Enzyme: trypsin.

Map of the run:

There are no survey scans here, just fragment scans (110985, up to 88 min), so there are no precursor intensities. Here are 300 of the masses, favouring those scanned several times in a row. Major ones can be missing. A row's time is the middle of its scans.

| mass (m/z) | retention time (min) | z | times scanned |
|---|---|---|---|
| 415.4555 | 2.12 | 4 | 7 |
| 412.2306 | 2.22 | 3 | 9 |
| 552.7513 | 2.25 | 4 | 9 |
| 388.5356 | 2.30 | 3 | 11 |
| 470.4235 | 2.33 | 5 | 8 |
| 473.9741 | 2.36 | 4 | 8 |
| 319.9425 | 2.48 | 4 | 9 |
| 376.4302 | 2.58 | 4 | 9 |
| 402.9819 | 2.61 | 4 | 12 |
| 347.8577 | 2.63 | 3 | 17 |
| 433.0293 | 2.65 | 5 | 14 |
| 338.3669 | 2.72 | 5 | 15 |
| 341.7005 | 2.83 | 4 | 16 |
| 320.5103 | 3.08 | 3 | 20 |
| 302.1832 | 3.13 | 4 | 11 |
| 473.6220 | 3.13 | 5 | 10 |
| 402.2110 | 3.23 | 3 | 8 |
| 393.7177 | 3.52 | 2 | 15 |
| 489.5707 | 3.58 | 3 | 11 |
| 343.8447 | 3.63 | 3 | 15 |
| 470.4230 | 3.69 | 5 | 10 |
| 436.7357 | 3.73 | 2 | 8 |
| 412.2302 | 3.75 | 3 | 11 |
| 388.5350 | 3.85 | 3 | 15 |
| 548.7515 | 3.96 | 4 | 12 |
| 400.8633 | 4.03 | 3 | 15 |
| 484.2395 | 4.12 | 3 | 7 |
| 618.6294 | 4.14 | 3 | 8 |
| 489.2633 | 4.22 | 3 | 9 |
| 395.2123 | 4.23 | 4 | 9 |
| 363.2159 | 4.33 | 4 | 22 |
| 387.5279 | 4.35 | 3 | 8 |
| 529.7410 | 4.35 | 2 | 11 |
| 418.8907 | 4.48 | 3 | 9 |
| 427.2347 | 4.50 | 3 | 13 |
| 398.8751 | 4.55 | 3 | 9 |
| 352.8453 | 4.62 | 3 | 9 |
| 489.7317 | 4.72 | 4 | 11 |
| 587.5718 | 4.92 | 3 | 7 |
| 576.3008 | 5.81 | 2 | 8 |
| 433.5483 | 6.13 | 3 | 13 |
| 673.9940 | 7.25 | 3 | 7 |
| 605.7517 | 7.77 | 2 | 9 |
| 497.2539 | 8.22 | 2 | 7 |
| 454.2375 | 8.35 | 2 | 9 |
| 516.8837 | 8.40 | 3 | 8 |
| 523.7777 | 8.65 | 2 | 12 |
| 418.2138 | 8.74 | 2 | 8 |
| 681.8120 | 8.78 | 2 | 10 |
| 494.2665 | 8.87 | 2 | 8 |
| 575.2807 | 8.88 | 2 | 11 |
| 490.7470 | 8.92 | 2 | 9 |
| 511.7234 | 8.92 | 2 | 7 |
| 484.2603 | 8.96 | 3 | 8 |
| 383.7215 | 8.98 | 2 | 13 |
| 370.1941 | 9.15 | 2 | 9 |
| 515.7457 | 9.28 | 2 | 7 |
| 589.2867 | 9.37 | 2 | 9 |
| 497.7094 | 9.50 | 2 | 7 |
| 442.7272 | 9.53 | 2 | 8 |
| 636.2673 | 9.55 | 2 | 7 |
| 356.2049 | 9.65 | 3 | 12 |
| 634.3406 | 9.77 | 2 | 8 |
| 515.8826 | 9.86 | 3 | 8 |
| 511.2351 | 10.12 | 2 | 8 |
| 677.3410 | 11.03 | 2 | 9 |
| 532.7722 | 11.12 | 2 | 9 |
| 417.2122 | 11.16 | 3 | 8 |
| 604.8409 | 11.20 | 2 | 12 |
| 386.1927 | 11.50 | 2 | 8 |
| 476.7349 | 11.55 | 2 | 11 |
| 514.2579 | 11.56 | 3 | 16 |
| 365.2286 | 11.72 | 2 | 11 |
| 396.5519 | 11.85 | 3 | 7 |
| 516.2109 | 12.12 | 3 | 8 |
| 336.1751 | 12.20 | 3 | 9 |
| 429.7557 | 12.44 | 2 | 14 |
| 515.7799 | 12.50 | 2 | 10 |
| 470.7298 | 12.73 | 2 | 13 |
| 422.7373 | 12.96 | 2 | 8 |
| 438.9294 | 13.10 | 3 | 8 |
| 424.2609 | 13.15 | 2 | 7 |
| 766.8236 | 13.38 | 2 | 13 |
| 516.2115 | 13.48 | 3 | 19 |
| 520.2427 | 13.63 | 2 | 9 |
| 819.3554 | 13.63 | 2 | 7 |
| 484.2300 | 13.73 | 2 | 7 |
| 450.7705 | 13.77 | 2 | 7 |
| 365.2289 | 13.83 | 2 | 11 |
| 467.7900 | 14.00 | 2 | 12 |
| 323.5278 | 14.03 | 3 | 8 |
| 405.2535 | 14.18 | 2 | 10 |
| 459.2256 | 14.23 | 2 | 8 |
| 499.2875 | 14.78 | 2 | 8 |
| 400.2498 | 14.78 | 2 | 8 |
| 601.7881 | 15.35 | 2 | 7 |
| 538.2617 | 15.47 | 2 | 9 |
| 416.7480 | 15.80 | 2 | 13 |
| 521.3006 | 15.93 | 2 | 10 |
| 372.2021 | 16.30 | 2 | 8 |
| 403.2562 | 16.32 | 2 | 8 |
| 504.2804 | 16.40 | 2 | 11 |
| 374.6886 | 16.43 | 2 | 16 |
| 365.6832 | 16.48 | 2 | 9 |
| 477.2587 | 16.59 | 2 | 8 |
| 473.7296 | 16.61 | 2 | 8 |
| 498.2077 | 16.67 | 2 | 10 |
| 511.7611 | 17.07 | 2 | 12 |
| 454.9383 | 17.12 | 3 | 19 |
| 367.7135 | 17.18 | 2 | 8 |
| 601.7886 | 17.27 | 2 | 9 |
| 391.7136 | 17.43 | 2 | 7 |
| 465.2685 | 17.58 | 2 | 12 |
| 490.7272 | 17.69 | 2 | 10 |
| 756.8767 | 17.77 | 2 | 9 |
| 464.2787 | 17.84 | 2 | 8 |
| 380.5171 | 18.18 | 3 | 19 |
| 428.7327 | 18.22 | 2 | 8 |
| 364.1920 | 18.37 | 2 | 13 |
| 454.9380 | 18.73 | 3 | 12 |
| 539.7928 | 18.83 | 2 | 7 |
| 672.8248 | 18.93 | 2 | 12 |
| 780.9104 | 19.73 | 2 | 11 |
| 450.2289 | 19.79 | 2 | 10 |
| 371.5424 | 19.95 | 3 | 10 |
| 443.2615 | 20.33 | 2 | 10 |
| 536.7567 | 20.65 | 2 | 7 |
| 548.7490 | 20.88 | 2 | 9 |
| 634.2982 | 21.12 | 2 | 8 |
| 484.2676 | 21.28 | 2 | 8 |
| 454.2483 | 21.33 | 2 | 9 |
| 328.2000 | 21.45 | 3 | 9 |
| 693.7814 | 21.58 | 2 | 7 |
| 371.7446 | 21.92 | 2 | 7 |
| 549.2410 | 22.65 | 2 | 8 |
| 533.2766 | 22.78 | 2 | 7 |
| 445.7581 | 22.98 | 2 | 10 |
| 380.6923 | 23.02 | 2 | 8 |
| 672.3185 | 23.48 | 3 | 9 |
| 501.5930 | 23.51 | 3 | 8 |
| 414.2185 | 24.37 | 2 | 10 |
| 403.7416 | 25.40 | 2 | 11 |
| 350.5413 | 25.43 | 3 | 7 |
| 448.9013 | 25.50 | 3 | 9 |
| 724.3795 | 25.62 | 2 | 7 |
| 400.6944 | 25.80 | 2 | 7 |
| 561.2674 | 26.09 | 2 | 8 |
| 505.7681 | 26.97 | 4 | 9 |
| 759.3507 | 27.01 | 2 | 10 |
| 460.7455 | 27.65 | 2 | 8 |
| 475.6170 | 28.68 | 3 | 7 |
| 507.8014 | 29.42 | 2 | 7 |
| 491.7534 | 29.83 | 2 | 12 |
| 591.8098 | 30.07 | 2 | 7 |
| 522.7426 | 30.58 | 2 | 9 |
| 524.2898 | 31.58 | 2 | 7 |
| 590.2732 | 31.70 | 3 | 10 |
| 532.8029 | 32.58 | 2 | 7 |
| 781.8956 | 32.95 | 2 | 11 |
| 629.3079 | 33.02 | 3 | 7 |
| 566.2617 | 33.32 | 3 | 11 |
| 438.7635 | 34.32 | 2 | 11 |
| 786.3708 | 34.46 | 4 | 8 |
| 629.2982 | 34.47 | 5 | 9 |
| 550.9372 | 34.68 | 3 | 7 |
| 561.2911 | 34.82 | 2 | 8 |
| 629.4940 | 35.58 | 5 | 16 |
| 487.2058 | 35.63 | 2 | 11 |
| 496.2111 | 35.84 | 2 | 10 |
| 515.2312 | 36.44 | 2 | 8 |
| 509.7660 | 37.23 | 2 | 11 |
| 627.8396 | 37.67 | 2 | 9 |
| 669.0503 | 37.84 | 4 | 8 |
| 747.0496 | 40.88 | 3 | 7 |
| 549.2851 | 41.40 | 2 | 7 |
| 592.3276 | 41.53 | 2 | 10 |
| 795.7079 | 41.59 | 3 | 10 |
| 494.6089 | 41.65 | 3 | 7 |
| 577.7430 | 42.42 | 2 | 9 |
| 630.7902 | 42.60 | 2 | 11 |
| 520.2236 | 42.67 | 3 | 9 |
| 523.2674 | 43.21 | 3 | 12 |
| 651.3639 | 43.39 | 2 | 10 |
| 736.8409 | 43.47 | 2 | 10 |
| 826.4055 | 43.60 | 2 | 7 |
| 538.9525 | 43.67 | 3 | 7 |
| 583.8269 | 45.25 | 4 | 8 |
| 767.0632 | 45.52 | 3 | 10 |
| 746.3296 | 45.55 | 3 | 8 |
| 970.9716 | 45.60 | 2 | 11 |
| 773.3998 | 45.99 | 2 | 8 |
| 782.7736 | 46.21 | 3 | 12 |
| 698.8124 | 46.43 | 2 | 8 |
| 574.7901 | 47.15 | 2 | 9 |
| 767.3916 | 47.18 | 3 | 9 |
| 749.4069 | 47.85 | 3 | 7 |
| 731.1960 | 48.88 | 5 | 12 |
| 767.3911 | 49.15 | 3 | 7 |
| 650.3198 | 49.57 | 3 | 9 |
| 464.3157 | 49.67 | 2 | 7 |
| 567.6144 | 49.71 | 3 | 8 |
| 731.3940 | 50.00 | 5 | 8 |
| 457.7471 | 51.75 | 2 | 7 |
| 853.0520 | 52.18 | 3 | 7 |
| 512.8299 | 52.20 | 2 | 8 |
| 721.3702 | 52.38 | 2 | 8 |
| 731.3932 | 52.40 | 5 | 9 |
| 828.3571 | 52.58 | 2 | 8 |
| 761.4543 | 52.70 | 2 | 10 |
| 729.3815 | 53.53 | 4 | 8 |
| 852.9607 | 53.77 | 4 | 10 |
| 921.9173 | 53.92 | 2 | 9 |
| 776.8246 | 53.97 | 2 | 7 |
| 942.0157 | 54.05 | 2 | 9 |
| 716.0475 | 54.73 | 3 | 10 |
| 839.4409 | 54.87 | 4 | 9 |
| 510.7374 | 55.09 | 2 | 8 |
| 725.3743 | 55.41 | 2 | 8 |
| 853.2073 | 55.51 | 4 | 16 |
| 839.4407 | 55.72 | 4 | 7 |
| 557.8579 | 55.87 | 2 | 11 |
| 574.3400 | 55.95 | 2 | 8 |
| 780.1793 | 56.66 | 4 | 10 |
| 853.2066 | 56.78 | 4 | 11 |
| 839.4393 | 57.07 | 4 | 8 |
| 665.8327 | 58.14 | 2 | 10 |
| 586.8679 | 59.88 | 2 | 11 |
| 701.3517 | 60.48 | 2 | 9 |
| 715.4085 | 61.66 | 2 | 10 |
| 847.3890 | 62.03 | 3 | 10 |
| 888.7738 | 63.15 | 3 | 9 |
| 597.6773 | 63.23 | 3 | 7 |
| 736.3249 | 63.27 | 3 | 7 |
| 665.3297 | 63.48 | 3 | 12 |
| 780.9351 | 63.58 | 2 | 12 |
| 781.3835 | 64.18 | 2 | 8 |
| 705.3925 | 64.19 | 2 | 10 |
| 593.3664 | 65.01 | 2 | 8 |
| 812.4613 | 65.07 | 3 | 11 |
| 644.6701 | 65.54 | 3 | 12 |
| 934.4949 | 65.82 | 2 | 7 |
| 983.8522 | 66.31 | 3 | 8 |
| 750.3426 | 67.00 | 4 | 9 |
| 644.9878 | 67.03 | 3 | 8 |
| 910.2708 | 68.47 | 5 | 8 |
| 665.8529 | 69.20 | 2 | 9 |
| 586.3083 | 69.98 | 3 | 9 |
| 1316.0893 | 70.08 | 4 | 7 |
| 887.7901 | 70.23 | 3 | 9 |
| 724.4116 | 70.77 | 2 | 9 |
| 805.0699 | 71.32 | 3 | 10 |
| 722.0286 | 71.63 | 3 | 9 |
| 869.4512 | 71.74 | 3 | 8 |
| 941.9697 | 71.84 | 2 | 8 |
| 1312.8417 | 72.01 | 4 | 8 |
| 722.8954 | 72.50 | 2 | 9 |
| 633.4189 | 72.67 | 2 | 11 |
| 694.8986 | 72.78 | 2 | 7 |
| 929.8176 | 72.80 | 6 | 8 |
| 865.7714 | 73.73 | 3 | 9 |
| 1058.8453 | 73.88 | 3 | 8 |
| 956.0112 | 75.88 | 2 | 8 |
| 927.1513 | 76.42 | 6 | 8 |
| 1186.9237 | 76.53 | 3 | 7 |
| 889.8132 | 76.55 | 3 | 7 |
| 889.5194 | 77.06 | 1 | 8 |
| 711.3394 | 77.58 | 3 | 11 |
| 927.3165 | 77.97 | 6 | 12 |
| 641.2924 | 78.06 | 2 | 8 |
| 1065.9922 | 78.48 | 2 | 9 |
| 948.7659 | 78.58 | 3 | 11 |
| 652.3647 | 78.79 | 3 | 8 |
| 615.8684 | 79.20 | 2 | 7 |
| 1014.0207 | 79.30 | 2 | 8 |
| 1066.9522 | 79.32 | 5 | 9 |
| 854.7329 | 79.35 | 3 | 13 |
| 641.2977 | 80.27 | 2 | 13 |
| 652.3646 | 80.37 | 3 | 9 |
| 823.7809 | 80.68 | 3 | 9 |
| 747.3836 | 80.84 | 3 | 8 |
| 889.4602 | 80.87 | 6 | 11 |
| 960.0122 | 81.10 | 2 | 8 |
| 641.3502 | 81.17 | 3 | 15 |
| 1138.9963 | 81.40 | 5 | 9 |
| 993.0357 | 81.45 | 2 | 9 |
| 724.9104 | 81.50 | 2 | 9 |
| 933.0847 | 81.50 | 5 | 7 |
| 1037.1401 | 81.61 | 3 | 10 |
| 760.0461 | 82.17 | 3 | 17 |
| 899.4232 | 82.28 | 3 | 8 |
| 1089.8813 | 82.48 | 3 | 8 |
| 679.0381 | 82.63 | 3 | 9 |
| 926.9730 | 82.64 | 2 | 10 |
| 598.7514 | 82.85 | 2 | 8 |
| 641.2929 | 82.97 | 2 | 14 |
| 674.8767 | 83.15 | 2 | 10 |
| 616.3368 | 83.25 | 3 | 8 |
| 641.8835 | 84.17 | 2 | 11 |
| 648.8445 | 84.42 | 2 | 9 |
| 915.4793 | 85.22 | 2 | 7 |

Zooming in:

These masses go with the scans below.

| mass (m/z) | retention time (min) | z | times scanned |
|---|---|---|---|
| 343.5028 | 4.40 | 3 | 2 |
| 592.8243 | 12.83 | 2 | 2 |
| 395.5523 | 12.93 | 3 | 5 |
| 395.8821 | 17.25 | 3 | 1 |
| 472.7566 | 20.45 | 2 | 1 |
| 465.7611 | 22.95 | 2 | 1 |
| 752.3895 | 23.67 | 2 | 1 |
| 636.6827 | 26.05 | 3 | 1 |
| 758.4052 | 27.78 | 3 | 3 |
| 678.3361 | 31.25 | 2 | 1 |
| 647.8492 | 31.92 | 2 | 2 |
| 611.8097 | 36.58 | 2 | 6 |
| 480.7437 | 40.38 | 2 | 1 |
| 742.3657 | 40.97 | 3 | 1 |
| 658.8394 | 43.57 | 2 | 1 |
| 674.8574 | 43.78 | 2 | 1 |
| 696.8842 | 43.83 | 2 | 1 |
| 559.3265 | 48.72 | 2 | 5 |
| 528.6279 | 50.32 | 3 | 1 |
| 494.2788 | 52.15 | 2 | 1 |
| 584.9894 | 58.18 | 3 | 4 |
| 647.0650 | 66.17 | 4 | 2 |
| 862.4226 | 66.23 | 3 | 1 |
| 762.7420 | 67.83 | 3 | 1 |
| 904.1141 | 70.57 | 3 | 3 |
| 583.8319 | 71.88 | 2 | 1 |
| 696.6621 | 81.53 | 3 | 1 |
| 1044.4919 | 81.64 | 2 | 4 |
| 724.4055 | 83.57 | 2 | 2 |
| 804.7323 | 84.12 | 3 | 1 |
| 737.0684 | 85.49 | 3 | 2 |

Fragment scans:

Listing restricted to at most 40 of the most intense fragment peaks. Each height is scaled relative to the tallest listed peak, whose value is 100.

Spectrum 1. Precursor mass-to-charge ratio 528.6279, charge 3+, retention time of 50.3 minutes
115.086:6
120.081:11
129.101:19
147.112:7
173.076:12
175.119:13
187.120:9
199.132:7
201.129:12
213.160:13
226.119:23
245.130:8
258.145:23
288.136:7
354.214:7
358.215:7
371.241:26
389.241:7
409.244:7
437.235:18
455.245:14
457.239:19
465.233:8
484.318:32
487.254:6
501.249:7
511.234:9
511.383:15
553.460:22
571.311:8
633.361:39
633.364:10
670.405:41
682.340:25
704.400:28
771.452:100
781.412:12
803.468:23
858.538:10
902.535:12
Peak assignments:
147.112  y1+ +K
389.241  y3+ +LE
633.361  y5+ +PF
704.400  y6+ +A
803.468  y7+ +V
902.535  y8+ +V
213.160  b2+ +LV
682.340  b6+
781.412  b7+ +V
129.101  y1-H2O+
258.145  y2-H2O+
358.215  PFL internal
487.254  PFLE internal
120.081  immonium F
Peptide candidates: {"LVEDPQVVAPFLEK": "confident, 99%"}

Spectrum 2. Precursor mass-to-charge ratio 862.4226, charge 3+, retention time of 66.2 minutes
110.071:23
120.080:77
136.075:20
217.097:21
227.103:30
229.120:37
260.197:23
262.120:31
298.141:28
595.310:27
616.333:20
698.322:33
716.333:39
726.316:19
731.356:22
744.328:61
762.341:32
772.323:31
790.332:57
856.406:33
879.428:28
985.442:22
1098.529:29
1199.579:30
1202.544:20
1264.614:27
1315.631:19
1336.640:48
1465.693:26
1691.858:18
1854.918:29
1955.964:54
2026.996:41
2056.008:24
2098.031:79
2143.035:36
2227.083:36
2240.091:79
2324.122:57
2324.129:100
Peak assignments:
856.406  y7+
985.442  y8+ +E
1098.529  y9+ +L
1199.579  y10+ +T
1336.640  y11+ +H
1465.693  y12+ +E
1691.858  y14+ +LL
1854.918  y15+ +Y
1955.964  y16+ +T
2026.996  y17+ +A
2098.031  y18+ +A
2227.083  y19+ +E
2324.129  y20+ +P
262.120  b2+ +FN
227.103  PE internal
298.141  PEA internal
110.071  immonium H
120.080  immonium F
136.075  immonium Y
Peptide candidates: {"FNPEAATYLLEHTLEGHSDWVR": "confident, 99%"}

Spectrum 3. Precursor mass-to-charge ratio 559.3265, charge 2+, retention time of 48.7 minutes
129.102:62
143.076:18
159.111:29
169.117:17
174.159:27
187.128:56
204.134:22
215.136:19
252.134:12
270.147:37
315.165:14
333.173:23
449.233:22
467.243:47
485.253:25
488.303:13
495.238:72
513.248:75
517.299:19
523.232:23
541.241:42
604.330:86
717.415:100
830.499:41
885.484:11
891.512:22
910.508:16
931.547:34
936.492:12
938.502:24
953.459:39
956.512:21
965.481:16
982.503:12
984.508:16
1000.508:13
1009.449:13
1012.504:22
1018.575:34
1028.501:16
Peak assignments:
204.134  y2+ +GK
517.299  y5+ +ALE
604.330  y6+ +S
717.415  y7+ +L
830.499  y8+ +L
931.547  y9+ +T
1018.575  y10+ +S
129.102  y1-H2O+
315.165  y3-H2O+
270.147  b3-H2O+
159.111  a2+
Peptide candidates: {"VSTLLSALEGK": "confident, 99%"}

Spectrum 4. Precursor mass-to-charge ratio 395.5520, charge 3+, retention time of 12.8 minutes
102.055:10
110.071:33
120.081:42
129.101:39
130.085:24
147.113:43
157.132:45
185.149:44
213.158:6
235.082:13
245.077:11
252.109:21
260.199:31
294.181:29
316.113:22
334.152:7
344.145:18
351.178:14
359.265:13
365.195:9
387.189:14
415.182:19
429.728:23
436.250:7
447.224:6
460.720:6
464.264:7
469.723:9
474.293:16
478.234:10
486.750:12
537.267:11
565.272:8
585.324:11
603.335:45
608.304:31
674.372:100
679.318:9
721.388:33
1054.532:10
Peak assignments:
147.113  y1+ +K
294.181  y2+ +F
537.267  y4+ +NE
608.304  y5+ +A
721.388  y6+ +L
429.728  y7++ +H
486.750  y8++ +N
213.158  b2+ +LV
464.264  b4+ +NH
129.101  y1-H2O+
130.085  y1-NH3+
478.234  y8-NH3++
1054.532  y9-NH3+
351.178  VNH internal
365.195  NHL internal
102.055  immonium E
110.071  immonium H
120.081  immonium F
Peptide candidates: {"LVNHLANEFK": "confident, 99%"}

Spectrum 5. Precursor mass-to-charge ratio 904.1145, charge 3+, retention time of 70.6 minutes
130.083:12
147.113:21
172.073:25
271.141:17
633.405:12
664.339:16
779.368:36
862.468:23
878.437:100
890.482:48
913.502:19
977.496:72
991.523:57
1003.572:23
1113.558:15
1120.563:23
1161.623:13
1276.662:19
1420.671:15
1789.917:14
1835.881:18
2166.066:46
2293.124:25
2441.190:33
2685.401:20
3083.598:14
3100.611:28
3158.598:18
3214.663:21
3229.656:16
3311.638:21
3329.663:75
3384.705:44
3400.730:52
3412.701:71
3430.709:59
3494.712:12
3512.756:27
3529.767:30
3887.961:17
Peak assignments:
147.113  y1+ +K
890.482  y8+
1003.572  y9+ +I
1161.623  y11+ +SA
1276.662  y12+ +D
2293.124  y22+
172.073  b2+ +GN
271.141  b3+ +V
Peptide candidates: {"GNVFQGM[Oxidation]GDKPSSIDSAISEVSDLLK": "probable, 90%"}

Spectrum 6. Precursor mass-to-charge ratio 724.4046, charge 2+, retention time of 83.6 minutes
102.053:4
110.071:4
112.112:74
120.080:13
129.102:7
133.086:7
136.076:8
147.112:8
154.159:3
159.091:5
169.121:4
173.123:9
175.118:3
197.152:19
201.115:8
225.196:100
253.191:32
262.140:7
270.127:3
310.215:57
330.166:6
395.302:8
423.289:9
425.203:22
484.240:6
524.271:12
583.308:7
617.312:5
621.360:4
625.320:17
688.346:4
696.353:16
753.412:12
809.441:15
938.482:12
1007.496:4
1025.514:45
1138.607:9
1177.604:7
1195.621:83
Peak assignments:
147.112  y1+ +K
262.140  y2+ +D
425.203  y3+ +Y
524.271  y4+ +V
625.320  y5+ +T
696.353  y6+ +A
809.441  y7+ +L
938.482  y8+ +E
1025.514  y9+ +S
1138.607  y10+ +L
1195.621  y11+ +G
253.191  b2+ +[Delta:H(2)C(2)]-IL
310.215  b3+ +G
129.102  y1-H2O+
1007.496  y9-H2O+
1177.604  y11-H2O+
621.360  b6-H2O+
112.112  a1+
225.196  a2+
330.166  LSE internal
102.053  immonium E
136.076  immonium Y
Peptide candidates: {"[Delta:H(2)C(2)]-ILGLSELATVYDK": "likely, 80%", "none of these": "unlikely, 20%"}

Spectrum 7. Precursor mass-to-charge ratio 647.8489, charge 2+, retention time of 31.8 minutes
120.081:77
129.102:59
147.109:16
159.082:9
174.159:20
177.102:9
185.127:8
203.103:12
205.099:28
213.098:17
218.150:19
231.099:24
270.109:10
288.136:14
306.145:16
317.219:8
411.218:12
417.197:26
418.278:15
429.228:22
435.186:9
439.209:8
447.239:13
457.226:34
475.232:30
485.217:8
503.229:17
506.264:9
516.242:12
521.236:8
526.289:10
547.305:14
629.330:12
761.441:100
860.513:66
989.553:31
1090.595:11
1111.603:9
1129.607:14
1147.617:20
Peak assignments:
218.150  y2+ +AK
317.219  y3+ +V
547.305  y5+ +ET
761.441  y7+ +IT
860.513  y8+ +V
989.553  y9+ +E
1090.595  y10+ +T
1147.617  y11+ +G
205.099  b2+ +FG
306.145  b3+ +T
435.186  b4+ +E
129.102  y1-H2O+
1129.607  y11-H2O+
288.136  b3-H2O+
516.242  b5-H2O+
629.330  b6-H2O+
177.102  a2+
203.103  TE-CO internal
231.099  TE internal
120.081  immonium F
Peptide candidates: {"FGTEVITETVAK": "confident, 99%"}

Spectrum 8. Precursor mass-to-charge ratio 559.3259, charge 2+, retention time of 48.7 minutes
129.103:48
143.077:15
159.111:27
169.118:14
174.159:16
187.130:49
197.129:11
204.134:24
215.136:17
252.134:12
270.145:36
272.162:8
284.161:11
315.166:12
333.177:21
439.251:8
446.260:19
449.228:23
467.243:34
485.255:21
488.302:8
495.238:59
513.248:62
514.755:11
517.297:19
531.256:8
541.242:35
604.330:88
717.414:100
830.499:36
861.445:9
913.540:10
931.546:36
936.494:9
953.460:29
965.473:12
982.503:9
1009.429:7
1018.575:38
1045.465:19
Same precursor as scan 3 and at about the same time. Recurring here: that scan's y2+, y5+, y6+, y7+, y8+, y9+ and y10+.
Peak assignments:
204.134  y2+ +GK
333.177  y3+ +E
446.260  y4+ +L
517.297  y5+ +A
604.330  y6+ +S
717.414  y7+ +L
830.499  y8+ +L
931.546  y9+ +T
1018.575  y10+ +S
129.103  y1-H2O+
315.166  y3-H2O+
913.540  y9-H2O+
270.145  b3-H2O+
159.111  a2+
272.162  LSA internal
Peptide candidates: {"VSTLLSALEGK": "confident, 99%"}

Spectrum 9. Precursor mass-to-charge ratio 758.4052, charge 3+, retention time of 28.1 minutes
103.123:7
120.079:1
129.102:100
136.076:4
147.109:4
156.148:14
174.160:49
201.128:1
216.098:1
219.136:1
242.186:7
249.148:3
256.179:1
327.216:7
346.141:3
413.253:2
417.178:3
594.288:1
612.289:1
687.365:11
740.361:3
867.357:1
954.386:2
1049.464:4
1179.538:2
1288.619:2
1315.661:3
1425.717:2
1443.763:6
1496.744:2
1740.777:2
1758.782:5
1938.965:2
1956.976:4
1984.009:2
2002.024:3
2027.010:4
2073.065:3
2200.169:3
Peak assignments: -
Peptide candidates: none found

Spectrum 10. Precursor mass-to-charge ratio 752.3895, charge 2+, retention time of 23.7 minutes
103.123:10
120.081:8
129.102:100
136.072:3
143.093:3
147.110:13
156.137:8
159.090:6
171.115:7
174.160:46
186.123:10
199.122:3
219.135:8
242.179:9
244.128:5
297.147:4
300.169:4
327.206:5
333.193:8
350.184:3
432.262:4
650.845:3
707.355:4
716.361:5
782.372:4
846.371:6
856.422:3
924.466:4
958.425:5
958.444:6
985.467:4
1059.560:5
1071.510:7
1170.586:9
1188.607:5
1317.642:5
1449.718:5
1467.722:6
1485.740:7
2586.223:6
Peak assignments:
147.110  y1+ +K
333.193  y2+ +W
432.262  y3+ +V
1059.560  y8+
1188.607  y9+ +E
1317.642  y10+ +E
186.123  b2+ +GK
958.425  b8+
1071.510  b9+ +I
1170.586  b10+ +V
129.102  y1-H2O+
120.081  immonium F
159.090  immonium W
Peptide candidates: {"GKEETFEHIVWK as its M+1 isotope": "confident, 99%"}

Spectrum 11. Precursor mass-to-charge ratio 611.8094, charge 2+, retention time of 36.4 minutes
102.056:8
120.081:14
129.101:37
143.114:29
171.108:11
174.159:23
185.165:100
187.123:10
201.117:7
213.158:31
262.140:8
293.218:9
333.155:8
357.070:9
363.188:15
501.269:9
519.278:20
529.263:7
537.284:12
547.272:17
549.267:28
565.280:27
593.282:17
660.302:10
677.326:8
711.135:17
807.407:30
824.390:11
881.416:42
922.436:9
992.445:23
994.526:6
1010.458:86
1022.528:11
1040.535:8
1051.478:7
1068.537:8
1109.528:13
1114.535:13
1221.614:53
Peak assignments:
262.140  y2+ +DK
363.188  y3+ +T
549.267  y4+ +W
677.326  y5+ +Q
824.390  y6+ +F
881.416  y7+ +G
1010.458  y8+ +E
1109.528  y9+ +V
213.158  b2+ +LV
129.101  y1-H2O+
660.302  y5-NH3+
992.445  y8-H2O+
185.165  a2+
333.155  GFQ internal
102.056  immonium E
120.081  immonium F
Peptide candidates: {"LVEGFQWTDK": "confident, 99%"}

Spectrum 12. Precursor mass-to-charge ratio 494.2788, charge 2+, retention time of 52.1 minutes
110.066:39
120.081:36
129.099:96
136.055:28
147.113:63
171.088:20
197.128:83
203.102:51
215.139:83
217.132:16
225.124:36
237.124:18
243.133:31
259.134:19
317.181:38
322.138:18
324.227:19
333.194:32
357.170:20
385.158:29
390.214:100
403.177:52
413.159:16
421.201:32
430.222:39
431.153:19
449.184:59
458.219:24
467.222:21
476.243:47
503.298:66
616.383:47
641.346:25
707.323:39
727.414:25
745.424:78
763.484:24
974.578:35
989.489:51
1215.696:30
Peak assignments:
147.113  y1+ +K
333.194  y2+ +W
390.214  y3+ +G
503.298  y4+ +L
616.383  y5+ +L
745.424  y6+ +E
243.133  b2+ +EL
727.414  y6-H2O+
225.124  b2-H2O+
215.139  a2+
Peptide candidates: {"ELELLGWK": "confident, 98%"}

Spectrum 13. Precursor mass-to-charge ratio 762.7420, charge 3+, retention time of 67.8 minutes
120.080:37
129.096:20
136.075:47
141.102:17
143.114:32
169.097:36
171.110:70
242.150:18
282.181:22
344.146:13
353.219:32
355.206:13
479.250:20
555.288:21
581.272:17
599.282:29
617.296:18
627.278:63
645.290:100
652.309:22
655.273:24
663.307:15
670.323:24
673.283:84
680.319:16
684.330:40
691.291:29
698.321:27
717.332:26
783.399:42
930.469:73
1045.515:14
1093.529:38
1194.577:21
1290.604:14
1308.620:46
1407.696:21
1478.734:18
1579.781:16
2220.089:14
Peak assignments:
355.206  y3+ +HAK
555.288  y5+ +AE
684.330  y6+ +E
783.399  y7+ +V
930.469  y8+ +F
1093.529  y9+ +Y
1194.577  y10+ +T
1308.620  y11+ +N
1407.696  y12+ +V
1478.734  y13+ +A
1579.781  y14+ +T
171.110  b2+ +VA
242.150  b3+ +A
1290.604  y11-H2O+
141.102  AP-CO internal
169.097  AP internal
282.181  PAI internal
353.219  APAI internal
120.080  immonium F
136.075  immonium Y
Peptide candidates: {"VAAPAIALTAVNTYFVEAEHAK": "confident, 99%"}

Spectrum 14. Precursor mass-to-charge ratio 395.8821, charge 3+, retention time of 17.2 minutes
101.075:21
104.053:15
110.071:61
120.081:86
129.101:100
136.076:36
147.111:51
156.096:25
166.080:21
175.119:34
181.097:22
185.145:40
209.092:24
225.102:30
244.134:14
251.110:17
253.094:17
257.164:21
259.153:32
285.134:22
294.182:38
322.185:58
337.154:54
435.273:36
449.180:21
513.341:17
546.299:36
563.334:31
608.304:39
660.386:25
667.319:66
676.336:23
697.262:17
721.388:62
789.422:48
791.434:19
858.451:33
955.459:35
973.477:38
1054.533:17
Compared with scan 4, the neutral mass is about 0.99 Da heavier. The peaks in common include that scan's y1+, y2+, y5+ and y6+.
Peak assignments:
147.111  y1+ +K
294.182  y2+ +F
608.304  y5+ +ANE
721.388  y6+ +L
858.451  y7+ +H
973.477  y8+ +N[Deamidated]
129.101  y1-H2O+
955.459  y8-H2O+
1054.533  y9-H2O+
322.185  HLA internal
110.071  immonium H
120.081  immonium F
Peptide candidates: {"LVN[Deamidated]HLANEFK": "probable, 85%", "LVNHLANEFK as its M+1 isotope": "unlikely, 10%"}

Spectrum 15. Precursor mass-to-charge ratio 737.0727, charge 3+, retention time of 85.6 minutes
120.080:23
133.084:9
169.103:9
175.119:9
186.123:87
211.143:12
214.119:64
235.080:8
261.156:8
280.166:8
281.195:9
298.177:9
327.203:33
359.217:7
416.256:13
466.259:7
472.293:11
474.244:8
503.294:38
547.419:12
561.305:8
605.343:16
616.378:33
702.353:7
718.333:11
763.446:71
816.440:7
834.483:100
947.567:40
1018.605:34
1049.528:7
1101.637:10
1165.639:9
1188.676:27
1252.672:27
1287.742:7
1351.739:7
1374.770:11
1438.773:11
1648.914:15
Peak assignments:
175.119  y1+ +R
503.294  y5+
616.378  y6+ +L
763.446  y7+ +F
834.483  y8+ +A
947.567  y9+ +L
1018.605  y10+ +A
1165.639  y11+ +M[Oxidation]
1252.672  y12+ +S
1351.739  y13+ +V
1438.773  y14+ +S
1648.914  y16+ +PL
214.119  b2+ +NV
327.203  b3+ +I
561.305  b5+ +FS
1101.637  y11-CH4SO+
1188.676  y12-CH4SO+
1287.742  y13-CH4SO+
1374.770  y14-CH4SO+
816.440  y16-NH3++
186.123  a2+
211.143  PL internal
280.166  SPL-H2O internal
298.177  SPL internal
120.080  immonium F
Peptide candidates: {"NVIFSPLSVSM[Oxidation]ALAFLSLGAR": "confident, 99%"}

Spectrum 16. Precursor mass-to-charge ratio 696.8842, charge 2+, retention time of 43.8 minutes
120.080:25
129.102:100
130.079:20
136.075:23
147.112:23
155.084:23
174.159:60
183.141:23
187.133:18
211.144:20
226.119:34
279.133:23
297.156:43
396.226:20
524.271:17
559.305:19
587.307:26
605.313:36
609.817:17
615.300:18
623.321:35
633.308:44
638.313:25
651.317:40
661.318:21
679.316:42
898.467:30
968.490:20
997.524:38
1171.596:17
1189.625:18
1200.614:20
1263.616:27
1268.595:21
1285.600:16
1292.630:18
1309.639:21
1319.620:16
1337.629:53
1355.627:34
Peak assignments:
147.112  y1+ +K
524.271  y4+ +DYV
638.313  y5+ +N
898.467  y7+ +FI
997.524  y8+ +V
155.084  b2+ +PG
226.119  b3+ +A
297.156  b4+ +A
396.226  b5+ +V
129.102  y1-H2O+
120.080  immonium F
136.075  immonium Y
Peptide candidates: {"PGAAVVFINDYVK": "probable, 90%"}

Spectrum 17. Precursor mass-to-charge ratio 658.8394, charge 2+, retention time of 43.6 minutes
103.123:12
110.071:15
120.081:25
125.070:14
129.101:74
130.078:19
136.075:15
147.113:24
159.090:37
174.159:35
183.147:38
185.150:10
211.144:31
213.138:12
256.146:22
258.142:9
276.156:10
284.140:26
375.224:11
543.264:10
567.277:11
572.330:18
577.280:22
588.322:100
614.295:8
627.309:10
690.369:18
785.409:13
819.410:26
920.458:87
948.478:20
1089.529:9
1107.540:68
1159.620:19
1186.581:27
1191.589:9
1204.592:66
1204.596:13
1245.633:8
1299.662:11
Peak assignments:
147.113  y1+ +K
276.156  y2+ +E
375.224  y3+ +V
577.280  y5+ +SD
690.369  y6+ +L
819.410  y7+ +E
920.458  y8+ +T
211.144  b2+ +LP
627.309  b5+ +WTE
129.101  y1-H2O+
258.142  y2-H2O+
183.147  a2+
159.090  immonium W
Peptide candidates: {"LPWTELSDVEK": "confident, 99%"}

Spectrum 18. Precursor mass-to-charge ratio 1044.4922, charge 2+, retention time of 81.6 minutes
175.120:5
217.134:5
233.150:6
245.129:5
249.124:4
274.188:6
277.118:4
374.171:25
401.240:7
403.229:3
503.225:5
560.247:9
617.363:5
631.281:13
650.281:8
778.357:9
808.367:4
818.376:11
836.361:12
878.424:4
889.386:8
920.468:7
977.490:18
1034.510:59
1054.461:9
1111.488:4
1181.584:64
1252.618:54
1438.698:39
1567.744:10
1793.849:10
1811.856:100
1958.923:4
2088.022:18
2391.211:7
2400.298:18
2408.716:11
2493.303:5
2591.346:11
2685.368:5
Peak assignments:
175.120  y1+ +R
274.188  y2+ +V
403.229  y3+ +E
617.363  y5+ +TL
920.468  y8+ +TSD
977.490  y9+ +G
1034.510  y10+ +G
1181.584  y11+ +F
1252.618  y12+ +A
1438.698  y13+ +W
1567.744  y14+ +E
1811.856  y16+ +PF
1958.923  y17+ +F
277.118  b2+ +EF
374.171  b3+ +P
650.281  b5+ +FE
836.361  b6+ +W
1054.461  b8+ +AF
1111.488  b9+ +G
1793.849  y16-H2O+
503.225  b4-H2O+
889.386  b7-H2O+
249.124  a2+
808.367  a6+
217.134  FP-CO internal
245.129  FP internal
560.247  PFEW internal
778.357  PFEWAF internal
Peptide candidates: {"EFPFEWAFGGTSDTLEVR": "confident, 99%"}

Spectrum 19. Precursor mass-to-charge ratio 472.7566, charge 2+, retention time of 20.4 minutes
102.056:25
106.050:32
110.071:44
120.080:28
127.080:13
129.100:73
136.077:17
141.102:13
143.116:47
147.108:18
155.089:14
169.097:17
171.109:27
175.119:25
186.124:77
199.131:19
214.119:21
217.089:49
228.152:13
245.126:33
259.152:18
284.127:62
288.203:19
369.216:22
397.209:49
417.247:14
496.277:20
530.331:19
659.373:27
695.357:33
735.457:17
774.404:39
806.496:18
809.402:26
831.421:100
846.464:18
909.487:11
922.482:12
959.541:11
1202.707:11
Peak assignments:
175.119  y1+ +R
288.203  y2+ +I
417.247  y3+ +E
530.331  y4+ +I
659.373  y5+ +E
774.404  y6+ +D
831.421  y7+ +G
143.116  a2+
102.056  immonium E
Peptide candidates: {"LGDEIEIR": "confident, 99%"}

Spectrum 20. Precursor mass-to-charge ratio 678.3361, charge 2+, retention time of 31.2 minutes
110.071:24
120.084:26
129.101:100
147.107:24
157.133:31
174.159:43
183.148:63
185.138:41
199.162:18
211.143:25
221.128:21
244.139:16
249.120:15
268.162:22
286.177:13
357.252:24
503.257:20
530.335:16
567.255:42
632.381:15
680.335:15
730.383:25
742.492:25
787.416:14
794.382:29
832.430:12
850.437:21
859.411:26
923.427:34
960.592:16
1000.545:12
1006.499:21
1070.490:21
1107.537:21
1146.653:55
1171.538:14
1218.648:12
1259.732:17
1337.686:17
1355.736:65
Peak assignments:
567.255  y5+
680.335  y6+ +I
794.382  y7+ +N
923.427  y8+ +E
1070.490  y9+ +F
1171.538  y10+ +T
286.177  b3+ +ALT
503.257  y5-CH4SO+
730.383  y7-CH4SO+
1006.499  y9-CH4SO+
1107.537  y10-CH4SO+
268.162  b3-H2O+
859.411  b8-NH3+
157.133  a2+
120.084  immonium F
Peptide candidates: {"ALTFENISTM[Oxidation]GR": "confident, 99%"}

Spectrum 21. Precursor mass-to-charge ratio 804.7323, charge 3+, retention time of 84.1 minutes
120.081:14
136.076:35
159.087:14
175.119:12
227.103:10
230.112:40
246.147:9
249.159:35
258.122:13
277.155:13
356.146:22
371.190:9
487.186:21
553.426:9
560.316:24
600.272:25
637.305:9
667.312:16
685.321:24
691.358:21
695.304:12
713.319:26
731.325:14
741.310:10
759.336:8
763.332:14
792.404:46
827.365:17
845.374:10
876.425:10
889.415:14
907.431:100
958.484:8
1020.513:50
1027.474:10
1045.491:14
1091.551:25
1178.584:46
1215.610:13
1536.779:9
Peak assignments:
175.119  y1+ +R
560.316  y5+
691.358  y6+ +M
792.404  y7+ +T
907.431  y8+ +D
1020.513  y9+ +I
1091.551  y10+ +A
1178.584  y11+ +S
1536.779  y15+
277.155  b2+ +IY
763.332  b6+
876.425  b7+ +I
889.415  y8-H2O+
249.159  a2+
227.103  PE internal
356.146  PEE internal
487.186  PEEM internal
600.272  PEEMI internal
136.076  immonium Y
Peptide candidates: {"IYPEEMISTGISAIDTMNSIAR": "confident, 99%"}

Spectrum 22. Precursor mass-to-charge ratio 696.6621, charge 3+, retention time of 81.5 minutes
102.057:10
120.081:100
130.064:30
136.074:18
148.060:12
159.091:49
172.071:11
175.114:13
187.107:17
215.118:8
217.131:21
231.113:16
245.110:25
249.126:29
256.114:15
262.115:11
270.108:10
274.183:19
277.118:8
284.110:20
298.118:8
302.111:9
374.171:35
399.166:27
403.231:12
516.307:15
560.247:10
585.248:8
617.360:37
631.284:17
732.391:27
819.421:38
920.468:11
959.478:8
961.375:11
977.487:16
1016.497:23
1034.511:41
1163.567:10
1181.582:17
Same neutral mass as scan 18, in a different charge state and at about the same time. The peaks in common include that scan's b3+, y2+, y3+, y5+, y8+, y9+, y10+ and y11+.
Peak assignments:
274.183  y2+ +VR
403.231  y3+ +E
516.307  y4+ +L
617.360  y5+ +T
732.391  y6+ +D
819.421  y7+ +S
920.468  y8+ +T
977.487  y9+ +G
1034.511  y10+ +G
1181.582  y11+ +F
277.118  b2+ +EF
374.171  b3+ +P
959.478  y9-H2O+
1016.497  y10-H2O+
1163.567  y11-H2O+
102.057  a1+
249.126  a2+
560.247  PFEW internal
631.284  PFEWA internal
120.081  immonium F
159.091  immonium W
Peptide candidates: {"EFPFEWAFGGTSDTLEVR": "confident, 99%"}

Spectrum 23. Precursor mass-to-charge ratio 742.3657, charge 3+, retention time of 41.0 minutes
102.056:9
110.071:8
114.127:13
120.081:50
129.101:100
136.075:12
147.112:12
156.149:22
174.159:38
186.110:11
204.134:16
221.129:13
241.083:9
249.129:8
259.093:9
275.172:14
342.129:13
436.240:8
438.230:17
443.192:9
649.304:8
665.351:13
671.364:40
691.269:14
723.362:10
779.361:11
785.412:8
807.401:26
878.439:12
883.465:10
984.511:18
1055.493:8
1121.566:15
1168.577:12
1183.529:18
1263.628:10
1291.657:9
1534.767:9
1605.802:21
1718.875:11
Peak assignments:
147.112  y1+ +K
204.134  y2+ +G
275.172  y3+ +A
438.230  y4+ +Y
883.465  y8+
984.511  y9+ +T
1121.566  y10+ +H
1291.657  y12+ +GL
1534.767  y14+ +NE
1605.802  y15+ +A
1718.875  y16+ +I
259.093  b2+ +EE
129.101  y1-H2O+
241.083  b2-H2O+
342.129  b3-H2O+
102.056  a1+
110.071  immonium H
120.081  immonium F
136.075  immonium Y
Peptide candidates: {"EETFIANEGLHTGQFIYAGK": "confident, 99%"}

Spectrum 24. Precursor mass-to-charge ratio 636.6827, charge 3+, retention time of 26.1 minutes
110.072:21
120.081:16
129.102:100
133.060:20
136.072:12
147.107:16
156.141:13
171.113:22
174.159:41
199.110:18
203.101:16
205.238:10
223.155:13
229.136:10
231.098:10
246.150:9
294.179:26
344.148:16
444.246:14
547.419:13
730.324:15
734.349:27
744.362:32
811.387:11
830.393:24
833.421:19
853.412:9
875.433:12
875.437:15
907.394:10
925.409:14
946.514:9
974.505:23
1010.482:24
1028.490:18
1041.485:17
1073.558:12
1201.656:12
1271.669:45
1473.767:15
Peak assignments:
744.362  y7+
1473.767  y13+
223.155  a2+
110.072  immonium H
Peptide candidates: {"HIIAPEYVLKPNVGSDR": "unlikely, 35%", "none of these": "likely, 65%"}

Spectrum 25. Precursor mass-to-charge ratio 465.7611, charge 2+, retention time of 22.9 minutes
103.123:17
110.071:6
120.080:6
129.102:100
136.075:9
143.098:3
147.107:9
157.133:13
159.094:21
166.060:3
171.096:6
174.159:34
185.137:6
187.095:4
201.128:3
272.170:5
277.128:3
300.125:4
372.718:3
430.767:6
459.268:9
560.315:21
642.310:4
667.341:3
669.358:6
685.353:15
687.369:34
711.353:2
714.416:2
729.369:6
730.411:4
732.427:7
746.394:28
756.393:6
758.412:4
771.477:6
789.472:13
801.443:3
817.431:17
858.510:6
Peak assignments:
459.268  y4+
560.315  y5+ +T
746.394  y6+ +W
817.431  y7+ +A
729.369  y6-NH3+
157.133  a2+
159.094  immonium W
Peptide candidates: {"LAWTNVAR": "confident, 99%"}

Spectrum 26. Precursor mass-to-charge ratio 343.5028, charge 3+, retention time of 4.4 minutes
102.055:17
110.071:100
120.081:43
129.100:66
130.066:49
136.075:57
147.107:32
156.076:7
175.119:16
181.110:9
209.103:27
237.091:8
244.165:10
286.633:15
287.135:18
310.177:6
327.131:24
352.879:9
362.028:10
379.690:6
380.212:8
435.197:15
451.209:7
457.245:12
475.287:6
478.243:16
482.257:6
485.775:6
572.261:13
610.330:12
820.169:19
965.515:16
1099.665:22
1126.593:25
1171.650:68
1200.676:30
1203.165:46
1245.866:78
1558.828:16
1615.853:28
Peak assignments:
310.177  y2+ +YK
457.245  y3+ +F
209.103  b2+ +HA
435.197  b4+ +PE
572.261  b5+ +H
286.633  b5++
181.110  a2+
102.055  immonium E
110.071  immonium H
120.081  immonium F
136.075  immonium Y
Peptide candidates: {"HAPEHFYK": "probable, 95%"}

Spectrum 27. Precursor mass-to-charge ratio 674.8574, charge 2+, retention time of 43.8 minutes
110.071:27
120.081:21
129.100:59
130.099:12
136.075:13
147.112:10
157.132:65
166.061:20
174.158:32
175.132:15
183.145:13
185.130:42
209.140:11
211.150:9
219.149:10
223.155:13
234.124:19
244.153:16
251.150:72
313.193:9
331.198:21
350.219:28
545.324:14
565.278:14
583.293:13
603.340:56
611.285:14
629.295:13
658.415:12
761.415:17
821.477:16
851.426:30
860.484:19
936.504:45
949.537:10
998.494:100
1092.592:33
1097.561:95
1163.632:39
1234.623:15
Peak assignments:
851.426  y7+
998.494  y8+ +F
1097.561  y9+ +V
1234.623  y10+ +H
251.150  b2+ +LH
350.219  b3+ +V
223.155  a2+
110.071  immonium H
120.081  immonium F
Peptide candidates: {"LHVFGLTEFER as its M+1 isotope": "probable, 85%", "none of these": "unlikely, 15%"}

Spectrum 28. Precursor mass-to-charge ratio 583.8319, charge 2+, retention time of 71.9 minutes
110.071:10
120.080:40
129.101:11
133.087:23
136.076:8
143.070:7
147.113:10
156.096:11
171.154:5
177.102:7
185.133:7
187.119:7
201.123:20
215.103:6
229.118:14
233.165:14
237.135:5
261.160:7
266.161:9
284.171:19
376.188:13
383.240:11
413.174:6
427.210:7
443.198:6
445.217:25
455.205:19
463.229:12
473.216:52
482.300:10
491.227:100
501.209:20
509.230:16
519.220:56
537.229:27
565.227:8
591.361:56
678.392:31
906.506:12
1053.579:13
Peak assignments: -
Peptide candidates: none found

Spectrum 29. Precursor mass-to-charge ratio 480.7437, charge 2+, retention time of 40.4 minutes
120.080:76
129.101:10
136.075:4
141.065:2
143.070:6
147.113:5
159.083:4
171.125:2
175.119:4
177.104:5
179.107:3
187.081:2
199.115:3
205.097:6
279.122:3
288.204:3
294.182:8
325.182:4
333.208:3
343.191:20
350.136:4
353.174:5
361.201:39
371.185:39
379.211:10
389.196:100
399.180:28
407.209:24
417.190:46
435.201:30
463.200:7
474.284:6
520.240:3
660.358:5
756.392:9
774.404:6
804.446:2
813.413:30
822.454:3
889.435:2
Peak assignments:
147.113  y1+ +K
294.182  y2+ +F
756.392  y6+
813.413  y7+ +G
407.209  y7++
205.097  b2+ +FG
129.101  y1-H2O+
177.104  a2+
350.136  GYE internal
120.080  immonium F
136.075  immonium Y
Peptide candidates: {"FGGYELFK": "possible, 55%", "none of these": "possible, 45%"}

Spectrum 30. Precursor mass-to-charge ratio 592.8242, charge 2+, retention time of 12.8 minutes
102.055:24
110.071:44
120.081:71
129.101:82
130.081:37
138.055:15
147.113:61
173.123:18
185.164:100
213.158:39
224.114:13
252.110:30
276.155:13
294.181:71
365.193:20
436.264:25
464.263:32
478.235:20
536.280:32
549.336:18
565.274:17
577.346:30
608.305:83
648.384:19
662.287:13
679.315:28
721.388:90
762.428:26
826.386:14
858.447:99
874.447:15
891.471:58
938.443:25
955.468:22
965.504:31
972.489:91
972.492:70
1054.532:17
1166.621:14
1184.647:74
Same neutral mass as scan 4, in a different charge state and at about the same time. The peaks in common include that scan's b2+, b4+, y1+, y2+, y5+ and y6+.
Peak assignments:
147.113  y1+ +K
294.181  y2+ +F
608.305  y5+ +ANE
721.388  y6+ +L
858.447  y7+ +H
972.489  y8+ +N
536.280  y9++ +V
213.158  b2+ +LV
464.263  b4+ +NH
577.346  b5+ +L
648.384  b6+ +A
762.428  b7+ +N
891.471  b8+ +E
129.101  y1-H2O+
955.468  y8-NH3+
478.235  y8-NH3++
1054.532  y9-NH3+
874.447  b8-NH3+
185.164  a2+
436.264  a4+
1184.647  prec+
224.114  NH-CO internal
252.110  NH internal
365.193  NHL internal
102.055  immonium E
110.071  immonium H
120.081  immonium F
Peptide candidates: {"LVNHLANEFK": "confident, 99%"}

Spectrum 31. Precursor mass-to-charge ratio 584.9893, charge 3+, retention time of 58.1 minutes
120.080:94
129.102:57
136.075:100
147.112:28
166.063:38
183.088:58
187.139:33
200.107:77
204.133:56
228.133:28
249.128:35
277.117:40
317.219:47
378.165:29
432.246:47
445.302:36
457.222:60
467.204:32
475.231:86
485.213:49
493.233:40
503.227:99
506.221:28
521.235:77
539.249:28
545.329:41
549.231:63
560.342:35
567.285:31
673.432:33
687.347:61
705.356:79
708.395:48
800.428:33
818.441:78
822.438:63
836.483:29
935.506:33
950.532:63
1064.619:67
Peak assignments:
147.112  y1+ +K
204.133  y2+ +G
317.219  y3+ +I
432.246  y4+ +D
545.329  y5+ +I
708.395  y6+ +Y
822.438  y7+ +N
705.356  b6+
818.441  b7+ +I
129.102  y1-H2O+
687.347  b6-H2O+
800.428  b7-H2O+
378.165  FET internal
506.221  QFET internal
120.080  immonium F
136.075  immonium Y
Peptide candidates: {"KAQFETILNYIDIGK": "confident, 99%"}

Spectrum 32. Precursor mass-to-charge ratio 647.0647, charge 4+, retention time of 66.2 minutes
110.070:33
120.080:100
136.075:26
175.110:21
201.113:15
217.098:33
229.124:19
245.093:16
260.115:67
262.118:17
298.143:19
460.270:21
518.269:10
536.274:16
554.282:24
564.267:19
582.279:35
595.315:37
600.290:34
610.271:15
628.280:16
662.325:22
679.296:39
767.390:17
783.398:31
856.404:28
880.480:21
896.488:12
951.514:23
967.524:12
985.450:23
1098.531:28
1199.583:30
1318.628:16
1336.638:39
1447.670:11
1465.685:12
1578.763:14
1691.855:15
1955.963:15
Same neutral mass as scan 2, in a different charge state and at about the same time. Shared peaks include that scan's y7+, y8+, y9+, y10+, y11+, y12+, y14+ and y16+.
Peak assignments:
460.270  y3+ +WVR
662.325  y5+ +SD
856.404  y7+ +GH
985.450  y8+ +E
1098.531  y9+ +L
1199.583  y10+ +T
600.290  y10++
1336.638  y11+ +H
1465.685  y12+ +E
1578.763  y13+ +L
1691.855  y14+ +L
1955.963  y16+ +TY
262.118  b2+ +FN
1318.628  y11-H2O+
1447.670  y12-H2O+
245.093  b2-NH3+
110.070  immonium H
120.080  immonium F
136.075  immonium Y
Peptide candidates: {"FNPEAATYLLEHTLEGHSDWVR": "confident, 99%"}

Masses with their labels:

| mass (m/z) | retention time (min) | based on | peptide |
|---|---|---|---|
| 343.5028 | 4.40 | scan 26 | HAPEHFYK |
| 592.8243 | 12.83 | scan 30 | LVNHLANEFK |
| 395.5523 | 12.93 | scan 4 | LVNHLANEFK |
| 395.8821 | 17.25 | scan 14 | LVN[Deamidated]HLANEFK |
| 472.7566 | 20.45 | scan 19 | LGDEIEIR |
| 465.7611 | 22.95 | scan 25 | LAWTNVAR |
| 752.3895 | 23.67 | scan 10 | GKEETFEHIVWK as its M+1 isotope |
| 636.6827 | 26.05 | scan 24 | HIIAPEYVLKPNVGSDR (only a guess) |
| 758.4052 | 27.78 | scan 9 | unknown |
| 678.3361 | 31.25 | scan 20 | ALTFENISTM[Oxidation]GR |
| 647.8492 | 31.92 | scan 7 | FGTEVITETVAK |
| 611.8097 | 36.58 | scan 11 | LVEGFQWTDK |
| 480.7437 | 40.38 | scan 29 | FGGYELFK (uncertain) |
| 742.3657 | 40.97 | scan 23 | EETFIANEGLHTGQFIYAGK |
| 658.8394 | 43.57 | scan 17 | LPWTELSDVEK |
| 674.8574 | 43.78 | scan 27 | LHVFGLTEFER as its M+1 isotope |
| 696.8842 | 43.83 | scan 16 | PGAAVVFINDYVK |
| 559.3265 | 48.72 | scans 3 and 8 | VSTLLSALEGK |
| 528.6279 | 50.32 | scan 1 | LVEDPQVVAPFLEK |
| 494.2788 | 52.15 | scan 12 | ELELLGWK |
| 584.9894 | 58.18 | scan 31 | KAQFETILNYIDIGK |
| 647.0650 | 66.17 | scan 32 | FNPEAATYLLEHTLEGHSDWVR |
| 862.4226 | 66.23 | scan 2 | FNPEAATYLLEHTLEGHSDWVR |
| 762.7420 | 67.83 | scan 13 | VAAPAIALTAVNTYFVEAEHAK |
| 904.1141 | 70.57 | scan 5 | GNVFQGM[Oxidation]GDKPSSIDSAISEVSDLLK |
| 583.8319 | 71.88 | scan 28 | unknown |
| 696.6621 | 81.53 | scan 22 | EFPFEWAFGGTSDTLEVR |
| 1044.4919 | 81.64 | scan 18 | EFPFEWAFGGTSDTLEVR |
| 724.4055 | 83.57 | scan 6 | [Delta:H(2)C(2)]-ILGLSELATVYDK (uncertain) |
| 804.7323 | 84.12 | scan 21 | IYPEEMISTGISAIDTMNSIAR |
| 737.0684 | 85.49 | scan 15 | NVIFSPLSVSM[Oxidation]ALAFLSLGAR |